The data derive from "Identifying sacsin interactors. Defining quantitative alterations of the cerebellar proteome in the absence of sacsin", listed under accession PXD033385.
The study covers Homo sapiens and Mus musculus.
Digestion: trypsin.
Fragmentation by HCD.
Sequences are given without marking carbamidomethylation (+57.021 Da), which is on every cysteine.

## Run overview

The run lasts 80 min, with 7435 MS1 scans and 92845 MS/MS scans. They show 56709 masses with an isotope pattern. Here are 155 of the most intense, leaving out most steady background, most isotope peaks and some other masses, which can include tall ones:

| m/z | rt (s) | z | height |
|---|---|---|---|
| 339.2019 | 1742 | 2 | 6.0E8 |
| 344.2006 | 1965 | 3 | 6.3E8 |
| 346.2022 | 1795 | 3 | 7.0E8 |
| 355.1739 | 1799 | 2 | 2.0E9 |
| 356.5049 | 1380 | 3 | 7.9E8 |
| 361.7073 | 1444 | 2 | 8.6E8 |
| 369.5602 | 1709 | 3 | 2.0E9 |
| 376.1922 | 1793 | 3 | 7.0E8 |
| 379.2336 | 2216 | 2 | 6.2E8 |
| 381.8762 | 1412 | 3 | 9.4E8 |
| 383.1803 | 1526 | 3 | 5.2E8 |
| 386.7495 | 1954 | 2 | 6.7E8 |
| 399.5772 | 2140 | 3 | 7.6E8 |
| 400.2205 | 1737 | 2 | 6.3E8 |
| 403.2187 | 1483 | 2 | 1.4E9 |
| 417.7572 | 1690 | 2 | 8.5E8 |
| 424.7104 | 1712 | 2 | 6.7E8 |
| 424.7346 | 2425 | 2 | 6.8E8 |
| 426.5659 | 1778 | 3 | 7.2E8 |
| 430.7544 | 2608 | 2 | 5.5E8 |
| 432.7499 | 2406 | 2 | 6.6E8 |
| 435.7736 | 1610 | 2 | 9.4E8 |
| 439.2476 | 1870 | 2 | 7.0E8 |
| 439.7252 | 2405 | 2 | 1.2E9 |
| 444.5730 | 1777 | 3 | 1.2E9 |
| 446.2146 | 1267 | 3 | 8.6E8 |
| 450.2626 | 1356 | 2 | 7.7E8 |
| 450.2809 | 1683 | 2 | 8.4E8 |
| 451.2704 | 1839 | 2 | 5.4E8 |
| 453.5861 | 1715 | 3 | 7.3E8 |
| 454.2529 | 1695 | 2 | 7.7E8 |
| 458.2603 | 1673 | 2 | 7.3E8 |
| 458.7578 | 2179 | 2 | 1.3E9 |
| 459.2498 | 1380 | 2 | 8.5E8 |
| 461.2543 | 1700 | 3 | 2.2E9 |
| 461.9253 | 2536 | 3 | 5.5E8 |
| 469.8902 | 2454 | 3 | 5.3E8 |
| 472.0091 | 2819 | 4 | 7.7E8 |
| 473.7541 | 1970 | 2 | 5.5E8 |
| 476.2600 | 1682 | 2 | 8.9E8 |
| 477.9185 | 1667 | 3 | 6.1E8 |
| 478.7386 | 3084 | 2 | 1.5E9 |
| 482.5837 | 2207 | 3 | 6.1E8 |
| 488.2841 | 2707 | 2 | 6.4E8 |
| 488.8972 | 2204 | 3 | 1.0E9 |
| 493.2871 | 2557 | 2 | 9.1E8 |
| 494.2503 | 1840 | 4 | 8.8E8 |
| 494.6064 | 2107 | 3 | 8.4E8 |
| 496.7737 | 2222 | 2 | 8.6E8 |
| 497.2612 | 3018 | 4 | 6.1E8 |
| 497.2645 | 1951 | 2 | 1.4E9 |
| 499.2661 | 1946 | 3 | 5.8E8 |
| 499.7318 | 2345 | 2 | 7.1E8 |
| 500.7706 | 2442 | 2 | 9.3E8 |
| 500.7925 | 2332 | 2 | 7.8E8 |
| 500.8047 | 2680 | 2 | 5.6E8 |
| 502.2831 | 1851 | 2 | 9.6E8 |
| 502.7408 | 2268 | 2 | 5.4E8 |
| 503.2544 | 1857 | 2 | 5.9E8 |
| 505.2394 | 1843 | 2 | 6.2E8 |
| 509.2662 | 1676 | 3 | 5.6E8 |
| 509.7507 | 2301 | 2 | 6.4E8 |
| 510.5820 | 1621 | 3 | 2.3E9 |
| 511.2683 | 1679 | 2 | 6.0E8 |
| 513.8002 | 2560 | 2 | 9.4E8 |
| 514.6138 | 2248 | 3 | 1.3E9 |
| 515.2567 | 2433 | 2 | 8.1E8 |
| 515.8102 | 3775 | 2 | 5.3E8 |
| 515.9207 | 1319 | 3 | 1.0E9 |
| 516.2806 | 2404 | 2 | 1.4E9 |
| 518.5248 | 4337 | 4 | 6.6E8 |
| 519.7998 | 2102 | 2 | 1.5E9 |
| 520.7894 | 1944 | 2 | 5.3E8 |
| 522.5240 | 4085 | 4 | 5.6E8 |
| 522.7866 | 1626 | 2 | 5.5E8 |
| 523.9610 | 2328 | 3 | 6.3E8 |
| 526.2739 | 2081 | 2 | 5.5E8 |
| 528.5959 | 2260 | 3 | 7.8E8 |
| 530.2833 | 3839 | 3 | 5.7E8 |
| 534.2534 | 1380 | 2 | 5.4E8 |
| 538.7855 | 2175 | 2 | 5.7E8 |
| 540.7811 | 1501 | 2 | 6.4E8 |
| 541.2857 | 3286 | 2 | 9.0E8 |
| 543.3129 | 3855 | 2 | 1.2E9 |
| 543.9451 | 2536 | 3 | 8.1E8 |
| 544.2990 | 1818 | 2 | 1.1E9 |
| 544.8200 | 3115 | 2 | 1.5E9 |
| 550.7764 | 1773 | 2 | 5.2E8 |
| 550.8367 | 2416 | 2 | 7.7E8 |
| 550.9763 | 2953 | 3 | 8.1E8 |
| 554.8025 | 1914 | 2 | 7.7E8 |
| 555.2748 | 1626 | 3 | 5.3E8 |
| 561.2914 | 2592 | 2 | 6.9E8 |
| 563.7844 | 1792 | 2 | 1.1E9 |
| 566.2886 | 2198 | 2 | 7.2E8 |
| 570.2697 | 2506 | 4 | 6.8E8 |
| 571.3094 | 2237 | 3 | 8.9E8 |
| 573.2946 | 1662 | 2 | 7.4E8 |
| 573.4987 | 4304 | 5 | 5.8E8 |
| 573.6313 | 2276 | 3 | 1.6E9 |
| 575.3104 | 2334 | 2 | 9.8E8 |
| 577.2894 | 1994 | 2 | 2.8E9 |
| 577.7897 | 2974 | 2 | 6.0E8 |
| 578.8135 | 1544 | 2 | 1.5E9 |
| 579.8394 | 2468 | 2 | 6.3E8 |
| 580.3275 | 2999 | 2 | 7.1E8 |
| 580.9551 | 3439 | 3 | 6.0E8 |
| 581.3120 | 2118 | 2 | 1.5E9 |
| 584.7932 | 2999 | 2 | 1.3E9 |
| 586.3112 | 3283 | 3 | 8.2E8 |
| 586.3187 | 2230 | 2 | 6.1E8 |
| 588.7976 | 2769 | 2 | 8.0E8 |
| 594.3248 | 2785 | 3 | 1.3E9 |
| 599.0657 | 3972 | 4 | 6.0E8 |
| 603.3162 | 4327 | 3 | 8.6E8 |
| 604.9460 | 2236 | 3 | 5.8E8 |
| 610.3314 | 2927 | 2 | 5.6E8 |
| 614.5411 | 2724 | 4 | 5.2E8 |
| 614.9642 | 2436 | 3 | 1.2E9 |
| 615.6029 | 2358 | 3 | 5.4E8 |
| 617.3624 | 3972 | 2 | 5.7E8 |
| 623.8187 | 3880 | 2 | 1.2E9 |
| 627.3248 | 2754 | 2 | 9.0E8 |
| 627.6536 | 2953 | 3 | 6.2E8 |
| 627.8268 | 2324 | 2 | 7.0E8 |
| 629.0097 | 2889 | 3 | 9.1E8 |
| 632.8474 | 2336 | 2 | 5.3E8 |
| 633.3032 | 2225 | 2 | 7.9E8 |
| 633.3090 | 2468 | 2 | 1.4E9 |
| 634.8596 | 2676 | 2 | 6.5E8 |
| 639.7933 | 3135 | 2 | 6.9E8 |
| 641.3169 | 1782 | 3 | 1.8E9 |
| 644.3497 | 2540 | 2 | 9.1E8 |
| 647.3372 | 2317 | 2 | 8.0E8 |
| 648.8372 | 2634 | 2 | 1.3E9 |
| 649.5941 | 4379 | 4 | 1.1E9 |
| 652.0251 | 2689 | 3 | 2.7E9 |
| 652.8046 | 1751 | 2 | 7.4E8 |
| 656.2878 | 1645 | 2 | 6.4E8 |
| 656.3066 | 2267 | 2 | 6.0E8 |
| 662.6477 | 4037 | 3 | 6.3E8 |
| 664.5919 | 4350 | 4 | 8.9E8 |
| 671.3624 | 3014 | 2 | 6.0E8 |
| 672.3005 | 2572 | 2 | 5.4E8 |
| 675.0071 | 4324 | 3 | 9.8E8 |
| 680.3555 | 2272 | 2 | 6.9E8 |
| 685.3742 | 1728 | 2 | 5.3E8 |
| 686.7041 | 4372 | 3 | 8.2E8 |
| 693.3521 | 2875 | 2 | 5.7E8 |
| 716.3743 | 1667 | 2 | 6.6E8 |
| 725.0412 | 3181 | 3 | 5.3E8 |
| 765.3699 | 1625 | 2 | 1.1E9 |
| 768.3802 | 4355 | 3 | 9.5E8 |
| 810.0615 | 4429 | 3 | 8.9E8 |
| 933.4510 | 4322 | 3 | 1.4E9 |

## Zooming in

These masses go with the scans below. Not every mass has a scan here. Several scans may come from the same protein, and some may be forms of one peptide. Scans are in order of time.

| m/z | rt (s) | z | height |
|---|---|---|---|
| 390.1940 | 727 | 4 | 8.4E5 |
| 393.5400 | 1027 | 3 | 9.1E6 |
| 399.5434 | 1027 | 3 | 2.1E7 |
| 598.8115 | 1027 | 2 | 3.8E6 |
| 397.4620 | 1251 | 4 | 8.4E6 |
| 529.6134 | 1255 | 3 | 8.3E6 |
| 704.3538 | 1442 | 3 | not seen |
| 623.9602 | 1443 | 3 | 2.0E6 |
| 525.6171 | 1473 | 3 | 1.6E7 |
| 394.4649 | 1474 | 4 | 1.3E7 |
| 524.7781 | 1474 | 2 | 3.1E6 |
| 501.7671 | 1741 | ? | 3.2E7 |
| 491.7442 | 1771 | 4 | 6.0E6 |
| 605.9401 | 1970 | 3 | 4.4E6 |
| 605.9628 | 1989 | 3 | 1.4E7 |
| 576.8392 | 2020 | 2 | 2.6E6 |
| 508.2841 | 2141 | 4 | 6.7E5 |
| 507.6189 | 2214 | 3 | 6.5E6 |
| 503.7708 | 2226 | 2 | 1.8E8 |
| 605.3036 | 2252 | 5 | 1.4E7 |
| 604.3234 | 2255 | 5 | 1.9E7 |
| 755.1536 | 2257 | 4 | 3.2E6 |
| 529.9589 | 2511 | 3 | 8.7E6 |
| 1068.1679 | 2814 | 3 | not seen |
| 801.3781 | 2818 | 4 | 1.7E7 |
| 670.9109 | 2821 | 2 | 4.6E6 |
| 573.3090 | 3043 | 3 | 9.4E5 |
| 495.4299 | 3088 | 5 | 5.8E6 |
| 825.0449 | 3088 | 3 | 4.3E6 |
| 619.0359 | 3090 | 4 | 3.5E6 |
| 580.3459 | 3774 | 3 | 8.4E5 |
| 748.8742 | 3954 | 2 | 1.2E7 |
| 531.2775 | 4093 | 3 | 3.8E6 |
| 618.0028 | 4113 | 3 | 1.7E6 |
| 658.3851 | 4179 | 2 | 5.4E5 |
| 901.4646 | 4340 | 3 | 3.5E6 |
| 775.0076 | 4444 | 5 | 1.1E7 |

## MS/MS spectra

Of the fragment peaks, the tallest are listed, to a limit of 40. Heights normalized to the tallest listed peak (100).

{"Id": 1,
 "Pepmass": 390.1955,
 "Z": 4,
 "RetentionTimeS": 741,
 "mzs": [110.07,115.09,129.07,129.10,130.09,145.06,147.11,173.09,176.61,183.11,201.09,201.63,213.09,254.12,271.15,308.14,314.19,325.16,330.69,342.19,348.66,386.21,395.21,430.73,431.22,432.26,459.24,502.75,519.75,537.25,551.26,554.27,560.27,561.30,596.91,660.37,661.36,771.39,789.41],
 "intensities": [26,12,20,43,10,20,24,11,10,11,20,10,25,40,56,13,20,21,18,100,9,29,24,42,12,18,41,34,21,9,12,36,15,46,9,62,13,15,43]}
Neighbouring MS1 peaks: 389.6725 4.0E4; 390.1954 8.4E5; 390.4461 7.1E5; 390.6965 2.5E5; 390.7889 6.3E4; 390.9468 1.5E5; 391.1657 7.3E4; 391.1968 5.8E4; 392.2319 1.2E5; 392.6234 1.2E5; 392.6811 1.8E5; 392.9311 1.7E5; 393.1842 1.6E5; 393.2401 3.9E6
Peak assignments:
y1	147.11
y3	432.26
y4	561.30
y5	660.37
y5^2+	330.69
y6	789.41
y6^2+	395.21
y7^2+	430.73
y8^2+	459.24
y9^2+	502.75
y10^2+	560.27
b2	271.15
b3	342.19
b5	554.27
y1-H2O	129.10
y1-NH3	130.09
y6-H2O	771.39
y6-H2O^2+	386.21
y10-H2O^2+	551.26
b2-NH3	254.12
b3-NH3	325.16
b5-NH3	537.25
a3	314.19
internal GA	129.07
internal SG	145.06
internal AE-CO	173.09
internal AE	201.09
internal PD	213.09
Possible identities:
* NRAPDSGAEVEREK (prob. 0.99)

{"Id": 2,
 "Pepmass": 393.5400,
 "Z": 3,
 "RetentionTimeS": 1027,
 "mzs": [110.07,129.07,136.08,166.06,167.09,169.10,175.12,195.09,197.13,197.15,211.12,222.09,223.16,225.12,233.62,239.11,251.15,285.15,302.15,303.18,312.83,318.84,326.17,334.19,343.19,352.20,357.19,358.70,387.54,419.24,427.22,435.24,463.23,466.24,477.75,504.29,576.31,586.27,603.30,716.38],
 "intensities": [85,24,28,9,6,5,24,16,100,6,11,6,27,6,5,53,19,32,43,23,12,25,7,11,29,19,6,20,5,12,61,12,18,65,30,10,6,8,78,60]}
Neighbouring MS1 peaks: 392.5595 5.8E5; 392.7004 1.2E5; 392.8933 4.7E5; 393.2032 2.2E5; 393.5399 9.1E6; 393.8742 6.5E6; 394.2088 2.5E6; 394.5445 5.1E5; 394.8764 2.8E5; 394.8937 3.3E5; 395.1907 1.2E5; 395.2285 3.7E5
Peak assignments:
y1	175.12
y2	303.18
y3	466.24
y3^2+	233.62
y4	603.30
y4^2+	302.15
y5	716.38
y5^2+	358.70
y6^2+	427.22
y6^3+	285.15
y7^2+	477.75
y7^3+	318.84
b2	225.12
b3	326.17
b4	463.23
b5	576.31
b6^2+	357.19
y4-NH3	586.27
a2	197.13
a4	435.24
p-H2O^3+	387.54
internal TH-CO	211.12
internal HI-CO	223.16
internal TH	239.11
internal HI	251.15
internal ITH-H2O	334.19
internal ITH	352.20
imm. H	110.07
imm. Y	136.08
Possible identities:
* [Glu->pyro-Glu]-EITHIHYQR (prob. 0.70)

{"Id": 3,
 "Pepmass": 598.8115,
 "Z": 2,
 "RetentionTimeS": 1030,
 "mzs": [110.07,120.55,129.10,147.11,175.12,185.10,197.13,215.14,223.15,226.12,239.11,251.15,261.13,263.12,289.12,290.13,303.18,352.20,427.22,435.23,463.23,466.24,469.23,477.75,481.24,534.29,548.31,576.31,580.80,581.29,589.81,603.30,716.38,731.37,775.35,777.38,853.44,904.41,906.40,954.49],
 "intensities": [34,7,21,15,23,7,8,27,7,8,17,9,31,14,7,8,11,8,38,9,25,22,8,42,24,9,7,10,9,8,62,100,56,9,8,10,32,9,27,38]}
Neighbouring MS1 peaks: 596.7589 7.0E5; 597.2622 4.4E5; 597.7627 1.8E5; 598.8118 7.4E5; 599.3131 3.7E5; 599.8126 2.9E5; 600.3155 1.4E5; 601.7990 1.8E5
Peak assignments:
y1	175.12
y2	303.18
y3	466.24
y4	603.30
y5	716.38
y6	853.44
y6^2+	427.22
y7	954.49
y7^2+	477.75
y8^2+	534.29
b4	481.24
y7-NH3^2+	469.23
b4-H2O	463.23
b5-H2O	576.31
a2	215.14
p-H2O^2+	589.81
internal HI-CO	223.15
internal TH	239.11
internal HI	251.15
internal ITH	352.20
imm. H	110.07
Possible identities:
* EITHIHYQR (prob. 0.99)

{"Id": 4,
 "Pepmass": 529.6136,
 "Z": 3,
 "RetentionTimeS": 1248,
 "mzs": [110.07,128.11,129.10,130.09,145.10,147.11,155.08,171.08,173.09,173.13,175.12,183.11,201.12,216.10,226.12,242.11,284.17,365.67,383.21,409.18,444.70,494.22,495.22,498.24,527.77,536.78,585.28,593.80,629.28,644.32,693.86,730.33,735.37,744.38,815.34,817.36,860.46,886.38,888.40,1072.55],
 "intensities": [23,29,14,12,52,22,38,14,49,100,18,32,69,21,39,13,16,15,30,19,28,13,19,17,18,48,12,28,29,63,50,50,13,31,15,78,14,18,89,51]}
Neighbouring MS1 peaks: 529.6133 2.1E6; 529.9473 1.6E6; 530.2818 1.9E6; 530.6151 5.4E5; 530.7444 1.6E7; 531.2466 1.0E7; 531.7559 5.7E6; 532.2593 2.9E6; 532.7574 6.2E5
Peak assignments:
y1	147.11
y9	1072.55
y9^2+	536.78
y10^2+	593.80
y11^2+	644.32
y12^2+	693.86
y13^2+	744.38
b2	201.12
y1-H2O	129.10
y1-NH3	130.09
y9-H2O^2+	527.77
y13-H2O^2+	735.37
b2-H2O	183.11
a2	173.13
internal TN	216.10
imm. H	110.07
Possible identities:
* VTVTNPDTGRYVHK (prob. 0.99)

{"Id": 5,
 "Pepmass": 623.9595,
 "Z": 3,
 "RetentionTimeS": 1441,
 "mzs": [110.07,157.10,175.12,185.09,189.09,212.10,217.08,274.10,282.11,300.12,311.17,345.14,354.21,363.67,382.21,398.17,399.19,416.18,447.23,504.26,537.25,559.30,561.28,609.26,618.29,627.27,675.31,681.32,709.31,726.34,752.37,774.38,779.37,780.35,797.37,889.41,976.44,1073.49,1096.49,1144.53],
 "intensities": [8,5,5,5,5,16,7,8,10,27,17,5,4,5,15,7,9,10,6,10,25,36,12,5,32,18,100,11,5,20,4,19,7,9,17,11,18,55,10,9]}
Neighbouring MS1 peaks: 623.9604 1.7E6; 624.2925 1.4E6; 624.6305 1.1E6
Peak assignments:
y1	175.12
y4	447.23
y5	504.26
y6	561.28
y7	618.29
y8	675.31
y9	774.38
y10	889.41
y11	976.44
y12	1073.49
y12^2+	537.25
y13	1144.53
b2	217.08
b3	274.10
b4	345.14
b5	416.18
b7	627.27
b8	726.34
b9	797.37
b12	1096.49
b5-H2O	398.17
b7-H2O	609.26
b8-NH3	709.31
b9-H2O	779.37
b9-NH3	780.35
a2	189.09
internal VG	157.10
internal PS	185.09
internal PN	212.10
internal PSD-H2O	282.11
internal PSD	300.12
internal PNV	311.17
internal APNV	382.21
internal PSDV	399.19
Possible identities:
* TDGAAPNVAPSDVGGGGGTNR (prob. 0.99)

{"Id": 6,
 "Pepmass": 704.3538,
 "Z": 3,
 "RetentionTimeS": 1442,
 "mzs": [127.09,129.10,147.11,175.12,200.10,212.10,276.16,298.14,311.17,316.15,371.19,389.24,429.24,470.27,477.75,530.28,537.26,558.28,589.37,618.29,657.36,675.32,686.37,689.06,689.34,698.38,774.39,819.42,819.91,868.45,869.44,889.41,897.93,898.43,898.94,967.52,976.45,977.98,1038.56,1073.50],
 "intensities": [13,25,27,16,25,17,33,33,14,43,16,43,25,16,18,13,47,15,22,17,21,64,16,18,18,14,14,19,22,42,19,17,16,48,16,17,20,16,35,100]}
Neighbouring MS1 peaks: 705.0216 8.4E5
Against scan 5, the neutral mass is about 241.18 Da heavier. The peaks in common include that scan's y1, y7, y8, y9, y10, y11, y12 and y12^2+. Moved by the same mass: that scan's b5 to 657.36 (b7 here), b7 to 868.45 (b9 here), b8 to 967.52 (b10 here), b9 to 1038.56 (b11 here).
Peak assignments:
y1	175.12
y7	618.29
y8	675.32
y9	774.39
y10	889.41
y11	976.45
y12	1073.50
y12^2+	537.26
b7	657.36
b9	868.45
b10	967.52
b11	1038.56
internal GAA	200.10
internal PNV	311.17
Possible identities:
* IKTDGAAPNVAPSDVGGGGGTNR (prob. 0.90)

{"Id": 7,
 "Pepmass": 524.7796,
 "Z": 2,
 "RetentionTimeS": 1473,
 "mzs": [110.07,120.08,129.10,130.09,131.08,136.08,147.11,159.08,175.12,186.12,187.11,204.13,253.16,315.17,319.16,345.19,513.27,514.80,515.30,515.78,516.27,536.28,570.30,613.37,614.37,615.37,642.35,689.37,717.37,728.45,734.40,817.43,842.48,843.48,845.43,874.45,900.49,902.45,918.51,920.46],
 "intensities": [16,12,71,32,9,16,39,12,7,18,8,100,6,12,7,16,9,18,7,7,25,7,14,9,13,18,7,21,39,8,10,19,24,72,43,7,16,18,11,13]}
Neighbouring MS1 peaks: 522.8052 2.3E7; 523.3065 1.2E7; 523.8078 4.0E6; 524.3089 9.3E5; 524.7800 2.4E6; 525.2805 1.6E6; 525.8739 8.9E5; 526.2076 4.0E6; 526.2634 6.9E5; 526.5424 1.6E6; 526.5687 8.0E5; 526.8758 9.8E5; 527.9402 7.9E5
Peak assignments:
y1	147.11
y2	204.13
y5	536.28
b5	513.27
b6	570.30
b7	717.37
b8	845.43
b9	902.45
y1-H2O	129.10
y1-NH3	130.09
y2-H2O	186.12
y2-NH3	187.11
y3-NH3	315.17
a7	689.37
a8	817.43
a9	874.45
p-H2O^2+	515.78
p-NH3^2+	516.27
imm. F	120.08
Possible identities:
* GGRELGFQGK (prob. 0.99)

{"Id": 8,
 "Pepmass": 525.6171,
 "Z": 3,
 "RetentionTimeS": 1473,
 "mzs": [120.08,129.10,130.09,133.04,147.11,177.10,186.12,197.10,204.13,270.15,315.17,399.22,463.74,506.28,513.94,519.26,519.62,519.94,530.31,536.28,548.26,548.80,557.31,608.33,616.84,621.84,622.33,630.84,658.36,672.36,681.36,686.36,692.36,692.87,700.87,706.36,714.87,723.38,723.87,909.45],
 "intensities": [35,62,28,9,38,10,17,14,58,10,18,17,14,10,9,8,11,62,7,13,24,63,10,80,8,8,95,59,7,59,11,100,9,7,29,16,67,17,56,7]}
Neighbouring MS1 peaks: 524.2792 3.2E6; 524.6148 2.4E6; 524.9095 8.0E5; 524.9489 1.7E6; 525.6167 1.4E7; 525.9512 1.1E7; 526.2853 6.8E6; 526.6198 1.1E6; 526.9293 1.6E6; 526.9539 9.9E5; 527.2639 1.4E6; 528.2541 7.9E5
Compared with scan 7, this peptide measures about 526.28 Da heavier. The two peak together, so the shorter may have broken off the longer in the ion source. Recurring here: scan 7's y1, y2 and y5.
Peak assignments:
y1	147.11
y2	204.13
y5	536.28
y12^2+	616.84
y13^2+	681.36
b8^2+	399.22
b9^2+	463.74
b11^2+	548.80
b12^2+	622.33
b13^2+	686.36
b14^2+	714.87
y1-H2O	129.10
y1-NH3	130.09
y2-H2O	186.12
y3-NH3	315.17
y12-NH3^2+	608.33
y13-H2O^2+	672.36
b2-NH3	197.10
b9-NH3	909.45
b14-NH3^2+	706.36
p-H2O^3+	519.62
p-NH3^3+	519.94
imm. F	120.08
Possible identities:
* GREALGGRELGFQGK (prob. 0.99)

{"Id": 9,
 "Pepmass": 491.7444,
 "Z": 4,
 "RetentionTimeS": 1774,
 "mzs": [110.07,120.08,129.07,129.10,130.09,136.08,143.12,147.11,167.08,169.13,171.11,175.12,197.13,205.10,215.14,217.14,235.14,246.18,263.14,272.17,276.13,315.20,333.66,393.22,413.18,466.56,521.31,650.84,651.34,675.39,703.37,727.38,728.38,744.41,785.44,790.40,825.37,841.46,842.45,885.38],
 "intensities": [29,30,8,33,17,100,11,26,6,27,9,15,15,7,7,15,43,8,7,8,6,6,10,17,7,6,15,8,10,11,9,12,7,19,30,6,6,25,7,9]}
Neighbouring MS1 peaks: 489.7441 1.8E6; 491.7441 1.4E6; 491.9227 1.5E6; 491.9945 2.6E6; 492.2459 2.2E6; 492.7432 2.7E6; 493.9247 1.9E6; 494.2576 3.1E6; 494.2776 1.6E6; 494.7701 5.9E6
Peak assignments:
y1	147.11
y2	246.18
y4	521.31
y6	675.39
b2	263.14
y1-H2O	129.10
y1-NH3	130.09
y7-H2O	744.41
y8-H2O	841.46
y8-NH3	842.45
a2	235.14
internal FQ	276.13
imm. H	110.07
imm. F	120.08
imm. Y	136.08
Possible identities:
* YVHKDETMTPST[Dehydrated]AFQVK (prob. 0.35)

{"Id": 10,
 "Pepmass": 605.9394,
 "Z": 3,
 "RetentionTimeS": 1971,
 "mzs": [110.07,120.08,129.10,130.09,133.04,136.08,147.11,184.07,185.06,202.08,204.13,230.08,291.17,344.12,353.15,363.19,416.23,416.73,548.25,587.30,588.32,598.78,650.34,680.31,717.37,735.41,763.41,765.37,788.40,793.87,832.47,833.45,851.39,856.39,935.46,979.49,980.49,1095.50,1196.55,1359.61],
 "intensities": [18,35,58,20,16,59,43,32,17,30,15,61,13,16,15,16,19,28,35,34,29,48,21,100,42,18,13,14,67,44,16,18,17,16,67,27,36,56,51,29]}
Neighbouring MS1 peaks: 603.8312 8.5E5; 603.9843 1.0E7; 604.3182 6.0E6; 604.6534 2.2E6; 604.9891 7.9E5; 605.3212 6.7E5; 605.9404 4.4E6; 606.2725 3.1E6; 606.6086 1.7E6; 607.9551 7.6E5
Peak assignments:
y1	147.11
y2	204.13
y5	588.32
y6	717.37
y7	788.40
y8	935.46
y9	1095.50
y9^2+	548.25
y10	1196.55
y10^2+	598.78
y11	1359.61
y11^2+	680.31
y14^2+	793.87
y15^2+	851.39
b2	230.08
b4	344.12
y1-H2O	129.10
y1-NH3	130.09
a2	202.08
imm. F	120.08
imm. C(cam)	133.04
imm. Y	136.08
Possible identities:
* NDGGIYTCFAENNRGK (prob. 0.99)

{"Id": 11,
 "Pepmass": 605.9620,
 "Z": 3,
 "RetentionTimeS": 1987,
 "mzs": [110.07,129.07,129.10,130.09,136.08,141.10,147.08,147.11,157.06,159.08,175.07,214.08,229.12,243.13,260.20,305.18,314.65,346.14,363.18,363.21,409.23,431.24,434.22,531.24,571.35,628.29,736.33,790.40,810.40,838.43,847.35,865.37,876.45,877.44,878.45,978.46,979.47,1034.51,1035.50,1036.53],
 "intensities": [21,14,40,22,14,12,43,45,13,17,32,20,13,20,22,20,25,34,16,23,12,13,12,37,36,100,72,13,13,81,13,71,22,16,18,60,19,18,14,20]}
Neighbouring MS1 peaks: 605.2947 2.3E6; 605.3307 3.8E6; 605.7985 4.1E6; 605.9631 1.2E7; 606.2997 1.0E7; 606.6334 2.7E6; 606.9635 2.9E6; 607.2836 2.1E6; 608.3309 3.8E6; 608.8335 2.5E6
Peak assignments:
y1	147.11
y3	305.18
y4	434.22
y7	736.33
y8	865.37
y9	978.46
b5	531.24
b6	628.29
b6^2+	314.65
b7^2+	363.18
b8	838.43
y1-H2O	129.10
y1-NH3	130.09
a2	159.08
internal IE	243.13
Possible identities:
* DAKTDPPIIEGNMESAK (prob. 0.99)

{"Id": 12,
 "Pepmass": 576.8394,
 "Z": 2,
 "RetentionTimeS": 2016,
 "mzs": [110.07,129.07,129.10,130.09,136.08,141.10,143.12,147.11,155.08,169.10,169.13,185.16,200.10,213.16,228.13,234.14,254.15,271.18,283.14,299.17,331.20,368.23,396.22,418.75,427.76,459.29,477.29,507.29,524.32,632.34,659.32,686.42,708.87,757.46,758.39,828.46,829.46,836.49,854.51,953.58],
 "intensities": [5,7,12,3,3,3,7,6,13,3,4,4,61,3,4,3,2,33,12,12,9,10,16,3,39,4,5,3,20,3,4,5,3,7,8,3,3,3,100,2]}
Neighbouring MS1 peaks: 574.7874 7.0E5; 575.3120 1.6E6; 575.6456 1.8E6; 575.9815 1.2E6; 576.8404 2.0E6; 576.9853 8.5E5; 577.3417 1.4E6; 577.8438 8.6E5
Peak assignments:
y1	147.11
y2	234.14
y3	331.20
y4	459.29
y6	686.42
y7	757.46
y8	854.51
y8^2+	427.76
y9	953.58
y9^2+	477.29
b2	129.07
b3	200.10
b4	299.17
b5	396.22
y1-H2O	129.10
y1-NH3	130.09
y8-H2O	836.49
y8-H2O^2+	418.75
a4	271.18
a5	368.23
internal PA-CO	141.10
internal PA	169.10
internal NL	228.13
internal PAN	283.14
internal PANLK	524.32
Possible identities:
* AGAVPANLKPSK (prob. 0.99)

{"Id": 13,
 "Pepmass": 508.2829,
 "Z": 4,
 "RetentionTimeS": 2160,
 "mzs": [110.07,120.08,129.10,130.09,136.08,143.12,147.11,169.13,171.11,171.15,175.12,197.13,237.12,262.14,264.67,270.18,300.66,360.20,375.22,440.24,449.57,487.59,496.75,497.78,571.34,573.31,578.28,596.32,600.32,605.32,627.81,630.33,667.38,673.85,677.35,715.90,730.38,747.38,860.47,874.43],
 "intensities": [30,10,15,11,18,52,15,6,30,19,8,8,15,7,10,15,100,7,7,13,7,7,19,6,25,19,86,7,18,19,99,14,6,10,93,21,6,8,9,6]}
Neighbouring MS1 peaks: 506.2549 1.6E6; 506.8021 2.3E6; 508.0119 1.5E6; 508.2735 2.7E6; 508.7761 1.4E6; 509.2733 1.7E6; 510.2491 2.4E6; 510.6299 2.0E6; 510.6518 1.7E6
Peak assignments:
y1	147.11
y2	262.14
y3	375.22
y5	571.34
y12^2+	667.38
y13^2+	715.90
y16^3+	573.31
b5	600.32
b5^2+	300.66
b9^2+	497.78
b11^2+	605.32
b12^2+	673.85
b12^3+	449.57
b13^2+	730.38
y1-H2O	129.10
y1-NH3	130.09
b11-H2O^2+	596.32
imm. H	110.07
Possible identities:
* RRATDPPSLQSHIPVLDK (prob. 0.99)

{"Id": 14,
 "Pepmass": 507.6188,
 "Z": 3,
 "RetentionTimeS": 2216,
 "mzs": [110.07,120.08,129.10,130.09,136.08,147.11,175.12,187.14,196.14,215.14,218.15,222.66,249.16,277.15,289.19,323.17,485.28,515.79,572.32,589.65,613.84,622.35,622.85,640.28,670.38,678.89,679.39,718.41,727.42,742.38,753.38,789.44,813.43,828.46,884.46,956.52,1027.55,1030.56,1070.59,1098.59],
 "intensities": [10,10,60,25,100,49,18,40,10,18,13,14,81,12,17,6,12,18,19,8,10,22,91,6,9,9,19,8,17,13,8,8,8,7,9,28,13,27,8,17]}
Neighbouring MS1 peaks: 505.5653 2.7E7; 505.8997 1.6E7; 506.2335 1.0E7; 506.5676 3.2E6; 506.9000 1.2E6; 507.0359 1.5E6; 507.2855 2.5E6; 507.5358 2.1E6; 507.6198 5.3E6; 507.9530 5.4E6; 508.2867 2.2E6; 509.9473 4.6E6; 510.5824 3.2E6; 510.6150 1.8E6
Peak assignments:
y1	147.11
y2	218.15
y3	289.19
y10	1030.56
y10^2+	515.79
y11^2+	572.32
y12^2+	622.85
y13^2+	679.39
b2	277.15
y1-H2O	129.10
y1-NH3	130.09
y12-H2O^2+	613.84
y13-H2O^2+	670.38
a2	249.16
internal IT-CO	187.14
internal IT	215.14
imm. Y	136.08
Possible identities:
* YITISGNRVIDAAK (prob. 0.99)

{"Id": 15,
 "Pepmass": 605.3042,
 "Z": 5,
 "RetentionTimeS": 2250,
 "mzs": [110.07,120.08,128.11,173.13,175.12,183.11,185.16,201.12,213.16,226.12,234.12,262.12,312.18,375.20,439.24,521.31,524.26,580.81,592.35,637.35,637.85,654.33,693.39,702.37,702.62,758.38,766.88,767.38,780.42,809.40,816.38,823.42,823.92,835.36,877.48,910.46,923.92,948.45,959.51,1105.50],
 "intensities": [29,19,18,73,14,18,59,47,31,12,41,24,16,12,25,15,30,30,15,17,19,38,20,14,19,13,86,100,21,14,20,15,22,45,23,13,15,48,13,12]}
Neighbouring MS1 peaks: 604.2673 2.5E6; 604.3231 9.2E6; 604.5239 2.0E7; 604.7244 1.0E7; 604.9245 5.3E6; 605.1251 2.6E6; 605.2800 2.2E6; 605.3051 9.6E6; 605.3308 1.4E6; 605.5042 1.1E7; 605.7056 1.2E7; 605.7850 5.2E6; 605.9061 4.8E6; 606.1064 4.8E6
Peak assignments:
y4	521.31
y5	592.35
y6	693.39
y7	780.42
y8	877.48
y8^2+	439.24
b2	201.12
b2-H2O	183.11
a2	173.13
internal FQV	375.20
imm. H	110.07
imm. F	120.08
Possible identities:
* VTVTNPDTGRYVHKDETMTPSTAFQVK (prob. 0.60)

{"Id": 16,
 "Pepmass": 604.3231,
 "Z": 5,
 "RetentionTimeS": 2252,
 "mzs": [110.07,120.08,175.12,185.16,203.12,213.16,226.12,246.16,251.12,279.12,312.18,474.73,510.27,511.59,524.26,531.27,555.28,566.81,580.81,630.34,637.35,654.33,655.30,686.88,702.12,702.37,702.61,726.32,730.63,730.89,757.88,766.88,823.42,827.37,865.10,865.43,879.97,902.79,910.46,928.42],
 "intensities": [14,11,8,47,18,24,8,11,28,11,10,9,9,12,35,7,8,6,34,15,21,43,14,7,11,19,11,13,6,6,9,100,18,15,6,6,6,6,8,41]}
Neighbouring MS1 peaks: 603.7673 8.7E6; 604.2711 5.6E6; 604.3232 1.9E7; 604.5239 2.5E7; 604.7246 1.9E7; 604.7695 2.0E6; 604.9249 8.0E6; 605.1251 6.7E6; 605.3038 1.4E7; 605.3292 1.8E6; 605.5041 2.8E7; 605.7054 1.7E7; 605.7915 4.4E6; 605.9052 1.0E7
Peak assignments:
y1	175.12
y2	312.18
y9^2+	555.28
y11^2+	654.33
y13^2+	766.88
y13^3+	511.59
y14^2+	823.42
y15^2+	879.97
y22^3+	865.10
y23^3+	902.79
b2	213.16
b11^2+	630.34
b12^2+	686.88
y13-H2O^2+	757.88
a2	185.16
internal PQ	226.12
imm. H	110.07
Possible identities:
* VLVLEDRAPEHIIPQPTQTDRAPEHR (prob. 0.90)

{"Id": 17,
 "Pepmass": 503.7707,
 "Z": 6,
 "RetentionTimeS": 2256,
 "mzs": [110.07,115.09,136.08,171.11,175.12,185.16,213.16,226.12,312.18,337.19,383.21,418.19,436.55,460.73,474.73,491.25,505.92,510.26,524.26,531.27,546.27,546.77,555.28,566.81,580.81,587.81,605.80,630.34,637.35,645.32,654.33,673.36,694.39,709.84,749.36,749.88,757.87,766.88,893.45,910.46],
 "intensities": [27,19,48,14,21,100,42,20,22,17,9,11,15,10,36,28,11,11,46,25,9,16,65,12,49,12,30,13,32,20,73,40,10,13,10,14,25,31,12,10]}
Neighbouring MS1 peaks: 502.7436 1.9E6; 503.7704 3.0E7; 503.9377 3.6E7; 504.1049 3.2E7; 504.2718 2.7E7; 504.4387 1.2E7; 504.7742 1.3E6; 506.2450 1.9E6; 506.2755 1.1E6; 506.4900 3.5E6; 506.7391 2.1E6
The same neutral mass as scan 16, at another charge and at about the same time. Recurring here: that scan's b2, b11^2+, y1, y2, y9^2+, y11^2+ and y13^2+.
Peak assignments:
y1	175.12
y2	312.18
y6^2+	383.21
y8^2+	491.25
y9^2+	555.28
y10^2+	605.80
y11^2+	654.33
y11^3+	436.55
y13^2+	766.88
b2	213.16
b11^2+	630.34
y9-H2O^2+	546.27
y9-NH3^2+	546.77
y11-H2O^2+	645.32
y12-NH3^2+	709.84
y13-H2O^2+	757.87
a2	185.16
internal PQ	226.12
imm. H	110.07
Possible identities:
* VLVLEDRAPEHIIPQPTQTDRAPEHR (prob. 0.90)

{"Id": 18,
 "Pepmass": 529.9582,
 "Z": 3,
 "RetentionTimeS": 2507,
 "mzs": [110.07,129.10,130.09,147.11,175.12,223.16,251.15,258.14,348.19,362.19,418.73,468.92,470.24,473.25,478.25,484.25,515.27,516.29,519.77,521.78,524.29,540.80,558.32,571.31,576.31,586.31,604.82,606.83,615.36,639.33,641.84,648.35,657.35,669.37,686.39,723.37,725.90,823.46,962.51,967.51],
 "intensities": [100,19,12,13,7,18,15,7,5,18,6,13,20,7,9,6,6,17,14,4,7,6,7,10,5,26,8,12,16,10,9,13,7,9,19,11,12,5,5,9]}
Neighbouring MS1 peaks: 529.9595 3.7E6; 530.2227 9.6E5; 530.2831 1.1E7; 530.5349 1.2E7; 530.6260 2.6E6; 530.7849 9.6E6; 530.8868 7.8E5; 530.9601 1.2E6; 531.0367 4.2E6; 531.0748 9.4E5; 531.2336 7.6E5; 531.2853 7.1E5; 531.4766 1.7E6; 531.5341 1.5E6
Peak assignments:
y1	147.11
y11^2+	669.37
y12^2+	725.90
b2	251.15
b7^2+	473.25
b8^2+	521.78
b9^2+	571.31
b10^2+	606.83
b11^2+	657.35
y1-H2O	129.10
y1-NH3	130.09
y2-NH3	258.14
b11-H2O^2+	648.35
a2	223.16
p-NH3^3+	524.29
imm. H	110.07
Possible identities:
* HLDFLRYPVATQK (prob. 0.99)

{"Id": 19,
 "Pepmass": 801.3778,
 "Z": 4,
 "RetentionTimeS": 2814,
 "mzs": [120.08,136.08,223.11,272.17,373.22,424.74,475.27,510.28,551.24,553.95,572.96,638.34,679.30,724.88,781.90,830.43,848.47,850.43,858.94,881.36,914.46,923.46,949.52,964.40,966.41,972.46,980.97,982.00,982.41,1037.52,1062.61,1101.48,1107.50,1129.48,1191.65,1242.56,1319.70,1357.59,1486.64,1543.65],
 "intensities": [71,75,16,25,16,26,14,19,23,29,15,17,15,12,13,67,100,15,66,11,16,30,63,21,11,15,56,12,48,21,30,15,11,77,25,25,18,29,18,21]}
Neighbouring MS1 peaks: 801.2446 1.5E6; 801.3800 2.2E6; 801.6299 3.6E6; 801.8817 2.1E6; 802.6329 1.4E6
Peak assignments:
y2	272.17
y3	373.22
y4	510.28
y7	848.47
y7^2+	424.74
y8	949.52
y8^2+	475.27
y9	1062.61
y10	1191.65
y11	1319.70
y12^2+	724.88
y13^2+	781.90
y14^2+	830.43
y14^3+	553.95
y15^2+	858.94
y15^3+	572.96
y16^2+	923.46
y17^2+	980.97
y18^2+	1037.52
b7	881.36
b8	982.41
b9	1129.48
b10	1242.56
b11	1357.59
b11^2+	679.30
b12	1486.64
b13	1543.65
y16-H2O^2+	914.46
y17-NH3^2+	972.46
b8-H2O	964.40
a2	223.11
a9	1101.48
imm. F	120.08
imm. Y	136.08
Possible identities:
* YSEERESTFLDEGPNEQEITPLQHTPR (prob. 0.99)

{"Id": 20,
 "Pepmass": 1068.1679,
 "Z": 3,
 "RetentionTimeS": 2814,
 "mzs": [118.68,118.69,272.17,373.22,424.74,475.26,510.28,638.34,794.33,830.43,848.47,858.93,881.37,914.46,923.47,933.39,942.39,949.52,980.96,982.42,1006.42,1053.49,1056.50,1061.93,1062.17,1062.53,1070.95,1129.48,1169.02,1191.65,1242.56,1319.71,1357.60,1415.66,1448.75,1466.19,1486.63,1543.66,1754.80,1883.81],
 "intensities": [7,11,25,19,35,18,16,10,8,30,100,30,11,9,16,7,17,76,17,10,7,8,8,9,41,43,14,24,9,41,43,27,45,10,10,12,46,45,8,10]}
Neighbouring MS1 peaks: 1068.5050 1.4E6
Same neutral mass as scan 19, in a different charge state and at about the same time. Recurring here: that scan's y8, y8^2+, y10, y11, y14^2+, y15^2+, y16^2+ and y17^2+.
Peak assignments:
y2	272.17
y3	373.22
y4	510.28
y5	638.34
y7	848.47
y7^2+	424.74
y8	949.52
y8^2+	475.26
y10	1191.65
y11	1319.71
y12	1448.75
y14^2+	830.43
y15^2+	858.93
y16^2+	923.47
y17^2+	980.96
b6	794.33
b7	881.37
b8	982.42
b9	1129.48
b10	1242.56
b11	1357.60
b12	1486.63
b13	1543.66
b16	1883.81
b16^2+	942.39
b17^2+	1006.42
b18^2+	1070.95
b24^2+	1415.66
b25^2+	1466.19
y16-H2O^2+	914.46
b16-H2O^2+	933.39
b20-H2O^2+	1169.02
p-H2O^3+	1062.17
Possible identities:
* YSEERESTFLDEGPNEQEITPLQHTPR (prob. 0.99)

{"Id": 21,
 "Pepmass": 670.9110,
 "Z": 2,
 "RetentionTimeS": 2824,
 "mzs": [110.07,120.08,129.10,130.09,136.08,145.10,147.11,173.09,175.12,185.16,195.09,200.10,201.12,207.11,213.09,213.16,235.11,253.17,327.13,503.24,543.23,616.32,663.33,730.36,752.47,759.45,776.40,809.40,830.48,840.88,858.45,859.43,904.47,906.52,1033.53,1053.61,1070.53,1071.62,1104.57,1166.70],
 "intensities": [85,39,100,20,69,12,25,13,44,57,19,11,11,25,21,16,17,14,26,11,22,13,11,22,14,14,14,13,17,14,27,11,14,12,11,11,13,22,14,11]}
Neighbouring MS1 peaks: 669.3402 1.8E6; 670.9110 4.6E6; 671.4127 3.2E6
Peak assignments:
y1	175.12
y7	759.45
y10	1071.62
b7	752.47
b10	1053.61
b11	1166.70
b2-NH3	253.17
imm. F	120.08
Possible identities:
* IRVNVVAPGFIR (prob. 0.90)

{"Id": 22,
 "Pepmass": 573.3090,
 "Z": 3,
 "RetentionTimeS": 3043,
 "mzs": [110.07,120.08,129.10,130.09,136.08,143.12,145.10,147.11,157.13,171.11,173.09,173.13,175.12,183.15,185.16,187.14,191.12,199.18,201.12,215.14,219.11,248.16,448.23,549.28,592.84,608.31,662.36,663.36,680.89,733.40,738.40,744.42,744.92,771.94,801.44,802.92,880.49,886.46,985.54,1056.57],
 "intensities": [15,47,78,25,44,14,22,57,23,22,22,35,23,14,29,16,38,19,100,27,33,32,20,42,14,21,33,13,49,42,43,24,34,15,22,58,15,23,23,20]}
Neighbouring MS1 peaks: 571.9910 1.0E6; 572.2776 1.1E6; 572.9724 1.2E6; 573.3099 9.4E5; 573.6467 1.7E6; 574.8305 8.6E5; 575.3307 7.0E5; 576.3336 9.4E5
Peak assignments:
y1	175.12
y3	448.23
y4	549.28
y5	662.36
y6	733.40
y12^2+	680.89
y13^2+	738.40
y14^2+	802.92
b8	886.46
b9	985.54
b10	1056.57
a2	215.14
Possible identities:
* IEDIRATSVALTWSR (prob. 0.90)

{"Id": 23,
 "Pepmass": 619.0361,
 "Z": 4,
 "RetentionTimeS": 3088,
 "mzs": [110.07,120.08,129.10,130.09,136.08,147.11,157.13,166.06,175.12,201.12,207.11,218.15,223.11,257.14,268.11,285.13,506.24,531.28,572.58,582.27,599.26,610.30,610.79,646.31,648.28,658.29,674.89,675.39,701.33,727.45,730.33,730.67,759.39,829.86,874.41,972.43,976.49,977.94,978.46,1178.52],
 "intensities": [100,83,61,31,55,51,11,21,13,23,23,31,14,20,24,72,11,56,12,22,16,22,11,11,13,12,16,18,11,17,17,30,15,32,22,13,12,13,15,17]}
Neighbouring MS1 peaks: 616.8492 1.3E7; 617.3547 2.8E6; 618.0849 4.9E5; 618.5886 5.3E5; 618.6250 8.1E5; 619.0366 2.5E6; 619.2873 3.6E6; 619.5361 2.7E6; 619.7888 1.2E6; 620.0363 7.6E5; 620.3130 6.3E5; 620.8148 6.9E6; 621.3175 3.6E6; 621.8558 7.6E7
Peak assignments:
y1	147.11
y2	218.15
y5	531.28
y6	646.31
y7	759.39
y8	874.41
y9^2+	506.24
y17^2+	977.94
y18^3+	701.33
y19^3+	730.33
y20^4+	582.27
b2	285.13
b16^3+	648.28
y1-H2O	129.10
y1-NH3	130.09
y2-NH3	201.12
a2	257.14
imm. H	110.07
imm. F	120.08
imm. Y	136.08
y19^3+ iso1	730.67
Possible identities:
* FHSFGYAARDFYHDLDPSEAK (prob. 0.99)

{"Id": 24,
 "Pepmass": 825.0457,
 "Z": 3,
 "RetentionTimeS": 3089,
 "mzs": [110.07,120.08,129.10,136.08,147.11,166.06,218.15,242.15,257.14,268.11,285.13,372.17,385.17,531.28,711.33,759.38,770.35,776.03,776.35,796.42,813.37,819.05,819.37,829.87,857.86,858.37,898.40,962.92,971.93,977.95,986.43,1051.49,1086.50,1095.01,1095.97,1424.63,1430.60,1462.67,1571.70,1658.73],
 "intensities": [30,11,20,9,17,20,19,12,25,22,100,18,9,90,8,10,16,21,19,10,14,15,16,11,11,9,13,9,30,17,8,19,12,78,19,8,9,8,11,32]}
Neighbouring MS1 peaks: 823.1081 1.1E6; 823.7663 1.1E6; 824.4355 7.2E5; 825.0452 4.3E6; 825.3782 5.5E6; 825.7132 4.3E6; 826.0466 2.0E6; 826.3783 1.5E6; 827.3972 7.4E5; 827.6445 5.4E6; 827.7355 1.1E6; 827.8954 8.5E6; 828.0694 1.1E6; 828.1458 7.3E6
The same neutral mass as scan 23, in a different charge state and at about the same time. The peaks in common include scan 23's b2, y1, y2, y5, y7 and y17^2+.
Peak assignments:
y1	147.11
y2	218.15
y5	531.28
y7	759.38
y17^2+	977.95
y18^2+	1051.49
y19^2+	1095.01
b2	285.13
b3	372.17
b12	1462.67
b16^2+	971.93
y1-H2O	129.10
y19-NH3^2+	1086.50
b16-H2O^2+	962.92
a2	257.14
p-H2O^3+	819.05
p-NH3^3+	819.37
internal PSEA	385.17
imm. H	110.07
imm. F	120.08
imm. Y	136.08
Possible identities:
* FHSFGYAARDFYHDLDPSEAK (prob. 0.90)

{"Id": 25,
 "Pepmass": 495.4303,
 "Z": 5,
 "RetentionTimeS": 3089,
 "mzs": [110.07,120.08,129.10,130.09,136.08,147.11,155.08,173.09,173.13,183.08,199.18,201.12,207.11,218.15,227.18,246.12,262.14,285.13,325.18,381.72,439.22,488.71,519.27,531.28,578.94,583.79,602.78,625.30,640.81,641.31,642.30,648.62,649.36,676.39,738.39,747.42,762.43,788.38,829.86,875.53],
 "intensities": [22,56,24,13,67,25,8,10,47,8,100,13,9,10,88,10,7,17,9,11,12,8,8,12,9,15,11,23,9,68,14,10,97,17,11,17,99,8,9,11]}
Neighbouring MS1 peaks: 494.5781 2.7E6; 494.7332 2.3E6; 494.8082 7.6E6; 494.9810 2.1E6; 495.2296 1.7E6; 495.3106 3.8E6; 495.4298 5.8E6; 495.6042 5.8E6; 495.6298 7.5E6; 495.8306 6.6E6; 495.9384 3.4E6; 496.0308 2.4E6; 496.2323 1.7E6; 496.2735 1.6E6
The same neutral mass as scan 24, in a different charge state and at about the same time. The peaks in common include scan 24's b2, y1, y2 and y5.
Peak assignments:
y1	147.11
y2	218.15
y5	531.28
y15^3+	578.94
b2	285.13
y1-H2O	129.10
y1-NH3	130.09
y2-NH3	201.12
imm. H	110.07
imm. F	120.08
imm. Y	136.08
Possible identities:
* FHSFGYAARDFYHDLDPSEAK (prob. 0.90)
Further peaks fit a co-eluting peptide: KYDAFLASESLIK (3+), giving b5 625.30, y6 676.39, b6 738.39, y7 747.42

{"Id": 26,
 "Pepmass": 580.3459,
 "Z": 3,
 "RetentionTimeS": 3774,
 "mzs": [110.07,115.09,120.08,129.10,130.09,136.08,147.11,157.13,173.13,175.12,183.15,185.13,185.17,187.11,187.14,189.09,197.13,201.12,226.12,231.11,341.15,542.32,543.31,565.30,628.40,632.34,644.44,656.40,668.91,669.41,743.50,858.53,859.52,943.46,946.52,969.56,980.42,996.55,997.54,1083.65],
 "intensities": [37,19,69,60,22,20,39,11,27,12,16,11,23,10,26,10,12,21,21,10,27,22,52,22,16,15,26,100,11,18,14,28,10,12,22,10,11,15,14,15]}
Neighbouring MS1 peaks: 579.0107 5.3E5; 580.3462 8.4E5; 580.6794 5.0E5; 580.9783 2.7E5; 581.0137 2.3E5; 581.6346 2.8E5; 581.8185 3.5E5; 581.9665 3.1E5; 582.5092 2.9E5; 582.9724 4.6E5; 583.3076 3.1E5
Peak assignments:
y1	147.11
y3^2+	187.14
y6	644.44
y7	743.50
y8	858.53
y10	1083.65
y10^2+	542.32
b4	543.31
b5	656.40
y1-H2O	129.10
y1-NH3	130.09
y9-NH3	969.56
a5	628.40
internal PQD	341.15
Possible identities:
* CRIIIPQDVGLTILK (prob. 0.99)

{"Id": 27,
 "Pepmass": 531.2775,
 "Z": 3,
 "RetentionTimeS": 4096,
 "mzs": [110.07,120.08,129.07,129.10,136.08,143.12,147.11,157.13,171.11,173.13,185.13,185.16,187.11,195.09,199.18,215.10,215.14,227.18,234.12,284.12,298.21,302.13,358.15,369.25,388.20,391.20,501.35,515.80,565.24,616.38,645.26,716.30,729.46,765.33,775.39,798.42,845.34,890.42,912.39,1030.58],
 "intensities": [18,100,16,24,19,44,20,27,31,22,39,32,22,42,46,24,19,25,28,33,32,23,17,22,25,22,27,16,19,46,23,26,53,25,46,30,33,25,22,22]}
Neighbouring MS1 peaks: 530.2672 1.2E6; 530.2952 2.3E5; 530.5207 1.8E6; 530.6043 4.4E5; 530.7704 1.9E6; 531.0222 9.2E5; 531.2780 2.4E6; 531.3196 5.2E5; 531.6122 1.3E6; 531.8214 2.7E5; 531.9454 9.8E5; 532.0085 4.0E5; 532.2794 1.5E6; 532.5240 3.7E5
Peak assignments:
y1	147.11
y3	391.20
y6	765.33
y7	912.39
b2	227.18
b3	298.21
y1-H2O	129.10
a2	199.18
internal LALA	369.25
imm. F	120.08
Possible identities:
* ILALAPTFEMNPM[Oxidation]K (prob. 0.85)

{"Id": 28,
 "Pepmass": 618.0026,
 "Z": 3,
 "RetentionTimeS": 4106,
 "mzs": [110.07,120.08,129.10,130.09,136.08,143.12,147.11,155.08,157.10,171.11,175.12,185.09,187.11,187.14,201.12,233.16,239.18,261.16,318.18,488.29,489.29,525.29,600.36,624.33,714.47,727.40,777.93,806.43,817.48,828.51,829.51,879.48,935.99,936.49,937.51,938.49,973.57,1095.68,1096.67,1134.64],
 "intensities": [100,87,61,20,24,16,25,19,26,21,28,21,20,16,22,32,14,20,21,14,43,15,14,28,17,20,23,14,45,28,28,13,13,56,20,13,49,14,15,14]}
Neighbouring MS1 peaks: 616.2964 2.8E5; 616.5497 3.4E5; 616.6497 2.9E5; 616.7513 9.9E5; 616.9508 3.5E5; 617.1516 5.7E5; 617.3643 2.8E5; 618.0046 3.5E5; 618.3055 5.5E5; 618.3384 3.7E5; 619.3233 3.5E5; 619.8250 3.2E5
Peak assignments:
y1	147.11
y10	1134.64
y13^2+	727.40
y14^2+	777.93
b2	185.09
y1-H2O	129.10
y1-NH3	130.09
y2-NH3	187.11
a2	157.10
imm. Y	136.08
Possible identities:
* SPLTYGVGVLNRYVEGK (prob. 0.90)

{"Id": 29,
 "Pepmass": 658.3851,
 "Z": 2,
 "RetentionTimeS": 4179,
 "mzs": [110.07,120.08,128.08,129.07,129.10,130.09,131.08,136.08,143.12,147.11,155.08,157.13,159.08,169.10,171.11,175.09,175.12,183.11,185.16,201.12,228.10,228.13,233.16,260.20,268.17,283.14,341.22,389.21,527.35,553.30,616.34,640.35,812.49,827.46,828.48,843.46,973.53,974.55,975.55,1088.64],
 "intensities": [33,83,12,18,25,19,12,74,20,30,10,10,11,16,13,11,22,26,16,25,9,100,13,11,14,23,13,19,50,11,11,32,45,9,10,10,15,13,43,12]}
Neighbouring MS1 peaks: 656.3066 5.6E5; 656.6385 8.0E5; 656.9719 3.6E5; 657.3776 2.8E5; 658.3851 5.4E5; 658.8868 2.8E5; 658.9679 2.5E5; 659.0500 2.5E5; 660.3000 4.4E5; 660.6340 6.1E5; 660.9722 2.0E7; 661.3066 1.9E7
Peak assignments: nothing assigned
Possible identities: no reliable match

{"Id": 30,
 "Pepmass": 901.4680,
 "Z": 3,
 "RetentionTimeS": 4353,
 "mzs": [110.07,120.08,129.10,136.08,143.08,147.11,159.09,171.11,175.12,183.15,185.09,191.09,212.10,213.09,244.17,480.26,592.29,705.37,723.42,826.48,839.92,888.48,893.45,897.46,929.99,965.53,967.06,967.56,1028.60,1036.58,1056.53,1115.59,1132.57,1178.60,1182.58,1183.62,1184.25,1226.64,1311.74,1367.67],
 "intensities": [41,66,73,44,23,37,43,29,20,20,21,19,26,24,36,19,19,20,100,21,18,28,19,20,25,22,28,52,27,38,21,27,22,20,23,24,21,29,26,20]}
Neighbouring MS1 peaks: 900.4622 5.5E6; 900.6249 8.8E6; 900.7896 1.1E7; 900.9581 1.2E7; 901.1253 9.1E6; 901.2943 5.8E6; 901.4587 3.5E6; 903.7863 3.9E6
Peak assignments:
y1	147.11
y2	244.17
y6	723.42
y8	965.53
y9	1036.58
b11	1182.58
y1-H2O	129.10
internal PPWV	480.26
imm. W	159.09
Possible identities:
* STPPTRNEPTTPSWLAEIPPWVPK via the M+1 peak (prob. 0.70)
* STPPTRN[Deamidated]EPTTPSWLAEIPPWVPK (prob. 0.05)
Either deamidation, or the instrument picked a heavier isotope.

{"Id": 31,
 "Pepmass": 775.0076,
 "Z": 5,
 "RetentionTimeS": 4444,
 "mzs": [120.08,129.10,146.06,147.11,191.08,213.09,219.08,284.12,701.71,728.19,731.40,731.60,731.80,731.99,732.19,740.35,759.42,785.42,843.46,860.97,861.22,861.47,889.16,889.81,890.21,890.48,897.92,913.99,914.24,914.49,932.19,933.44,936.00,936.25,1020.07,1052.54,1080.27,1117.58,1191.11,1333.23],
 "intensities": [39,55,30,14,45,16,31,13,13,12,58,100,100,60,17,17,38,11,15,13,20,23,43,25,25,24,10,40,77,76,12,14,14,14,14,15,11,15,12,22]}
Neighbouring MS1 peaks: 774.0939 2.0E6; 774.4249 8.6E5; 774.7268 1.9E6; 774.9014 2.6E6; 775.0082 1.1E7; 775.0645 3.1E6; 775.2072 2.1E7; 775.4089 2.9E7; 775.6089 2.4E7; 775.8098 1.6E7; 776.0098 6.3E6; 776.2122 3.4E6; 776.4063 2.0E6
Peak assignments:
y1	147.11
y7	759.42
y17^2+	1020.07
y23^2+	1333.23
y23^3+	889.16
y28^3+	1080.27
y32^5+	731.40
b2	219.08
y1-H2O	129.10
a2	191.08
internal PDA	284.12
imm. F	120.08
y32^5+ iso1	731.60
y32^5+ iso2	731.80
y32^5+ iso3	731.99
Possible identities:
* MSPDAMNALFKPTIDSIIEHLRDLFQKPEVSTVK (prob. 0.60)

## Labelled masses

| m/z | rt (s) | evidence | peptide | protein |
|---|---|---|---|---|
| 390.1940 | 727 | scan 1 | NRAPDSGAEVEREK | Map1a |
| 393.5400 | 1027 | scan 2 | [Glu->pyro-Glu]-EITHIHYQR (uncertain) | Cntn1, if the peptide is right |
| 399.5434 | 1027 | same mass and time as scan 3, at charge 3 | EITHIHYQR | Cntn1 |
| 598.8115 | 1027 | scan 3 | EITHIHYQR | Cntn1 |
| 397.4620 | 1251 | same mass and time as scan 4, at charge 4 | VTVTNPDTGRYVHK | Cntn1 |
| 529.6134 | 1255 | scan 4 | VTVTNPDTGRYVHK | Cntn1 |
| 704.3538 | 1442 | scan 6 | IKTDGAAPNVAPSDVGGGGGTNR | Cntn1 |
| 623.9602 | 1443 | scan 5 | TDGAAPNVAPSDVGGGGGTNR | Cntn1 |
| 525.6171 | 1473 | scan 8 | GREALGGRELGFQGK | Map1a |
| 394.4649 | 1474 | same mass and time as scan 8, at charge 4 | GREALGGRELGFQGK | Map1a |
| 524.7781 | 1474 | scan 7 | GGRELGFQGK | Map1a |
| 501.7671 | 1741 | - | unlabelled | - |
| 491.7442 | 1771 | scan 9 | YVHKDETMTPST[Dehydrated]AFQVK (only a guess) | Cntn1, if the peptide is right |
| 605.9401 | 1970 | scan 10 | NDGGIYTCFAENNRGK | Cntn1 |
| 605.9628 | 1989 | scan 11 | DAKTDPPIIEGNMESAK | Cntn1 |
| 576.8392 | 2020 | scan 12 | AGAVPANLKPSK | Map1a |
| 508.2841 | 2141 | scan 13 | RRATDPPSLQSHIPVLDK | Dst |
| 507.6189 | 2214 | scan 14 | YITISGNRVIDAAK | Dst |
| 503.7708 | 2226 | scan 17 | VLVLEDRAPEHIIPQPTQTDRAPEHR | Map1a |
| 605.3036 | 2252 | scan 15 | VTVTNPDTGRYVHKDETMTPSTAFQVK (uncertain) | Cntn1, if the peptide is right |
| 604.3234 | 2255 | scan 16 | VLVLEDRAPEHIIPQPTQTDRAPEHR | Map1a |
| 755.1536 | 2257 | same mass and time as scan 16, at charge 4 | VLVLEDRAPEHIIPQPTQTDRAPEHR | Map1a |
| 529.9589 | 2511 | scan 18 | HLDFLRYPVATQK | Map1a |
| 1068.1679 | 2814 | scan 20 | YSEERESTFLDEGPNEQEITPLQHTPR | Map1a |
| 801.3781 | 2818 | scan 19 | YSEERESTFLDEGPNEQEITPLQHTPR | Map1a |
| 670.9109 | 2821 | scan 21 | IRVNVVAPGFIR | Cbr4 |
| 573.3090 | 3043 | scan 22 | IEDIRATSVALTWSR | Cntn1 |
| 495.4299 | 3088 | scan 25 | FHSFGYAARDFYHDLDPSEAK | Hspa12a |
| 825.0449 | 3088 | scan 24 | FHSFGYAARDFYHDLDPSEAK | Hspa12a |
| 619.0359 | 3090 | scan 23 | FHSFGYAARDFYHDLDPSEAK | Hspa12a |
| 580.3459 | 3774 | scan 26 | CRIIIPQDVGLTILK | Hspa12a |
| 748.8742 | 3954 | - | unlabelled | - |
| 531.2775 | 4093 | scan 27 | ILALAPTFEMNPM[Oxidation]K | Cntn1 |
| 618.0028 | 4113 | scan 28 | SPLTYGVGVLNRYVEGK | Hspa12a |
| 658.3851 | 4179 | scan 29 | unlabelled | - |
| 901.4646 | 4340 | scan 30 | STPPTRNEPTTPSWLAEIPPWVPK via the M+1 peak (uncertain) | Map1a, if the peptide is right |
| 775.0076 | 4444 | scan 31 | MSPDAMNALFKPTIDSIIEHLRDLFQKPEVSTVK (uncertain) | Hspa12a, if the peptide is right |

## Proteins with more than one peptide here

- Scans 1, 7, 8, 12, 16, 17, 18, 19 and 20: 7 peptides of Microtubule-associated protein 1A (Map1a, Q9QYR6). These scans cover residues 285-297, 301-312, 606-619, 694-708, 1479-1504 and 1693-1719 of its 2776 residues. Scan 30 may belong here too.
- Scans 3, 4, 5, 6, 10, 11, 22 and 27: 8 peptides of Contactin-1 (Cntn1, P12960). These scans cover residues 408-421, 477-492, 552-560, 614-628, 653-669, 701-723 and 759-772 of its 1020 residues. Scans 2, 9 and 15 may belong here too.
- Scans 13 and 14: 2 peptides of Dystonin (Dst, Q91ZU6). These scans cover residues 3908-3921 and 6921-6938 of its 7393 residues.
- Scans 23, 24, 25, 26 and 28: 3 peptides of Heat shock 70 kDa protein 12A (Hspa12a, Q8K0U4). These scans cover residues 111-131, 502-516 and 533-549 of its 675 residues. Scan 31 may belong here too.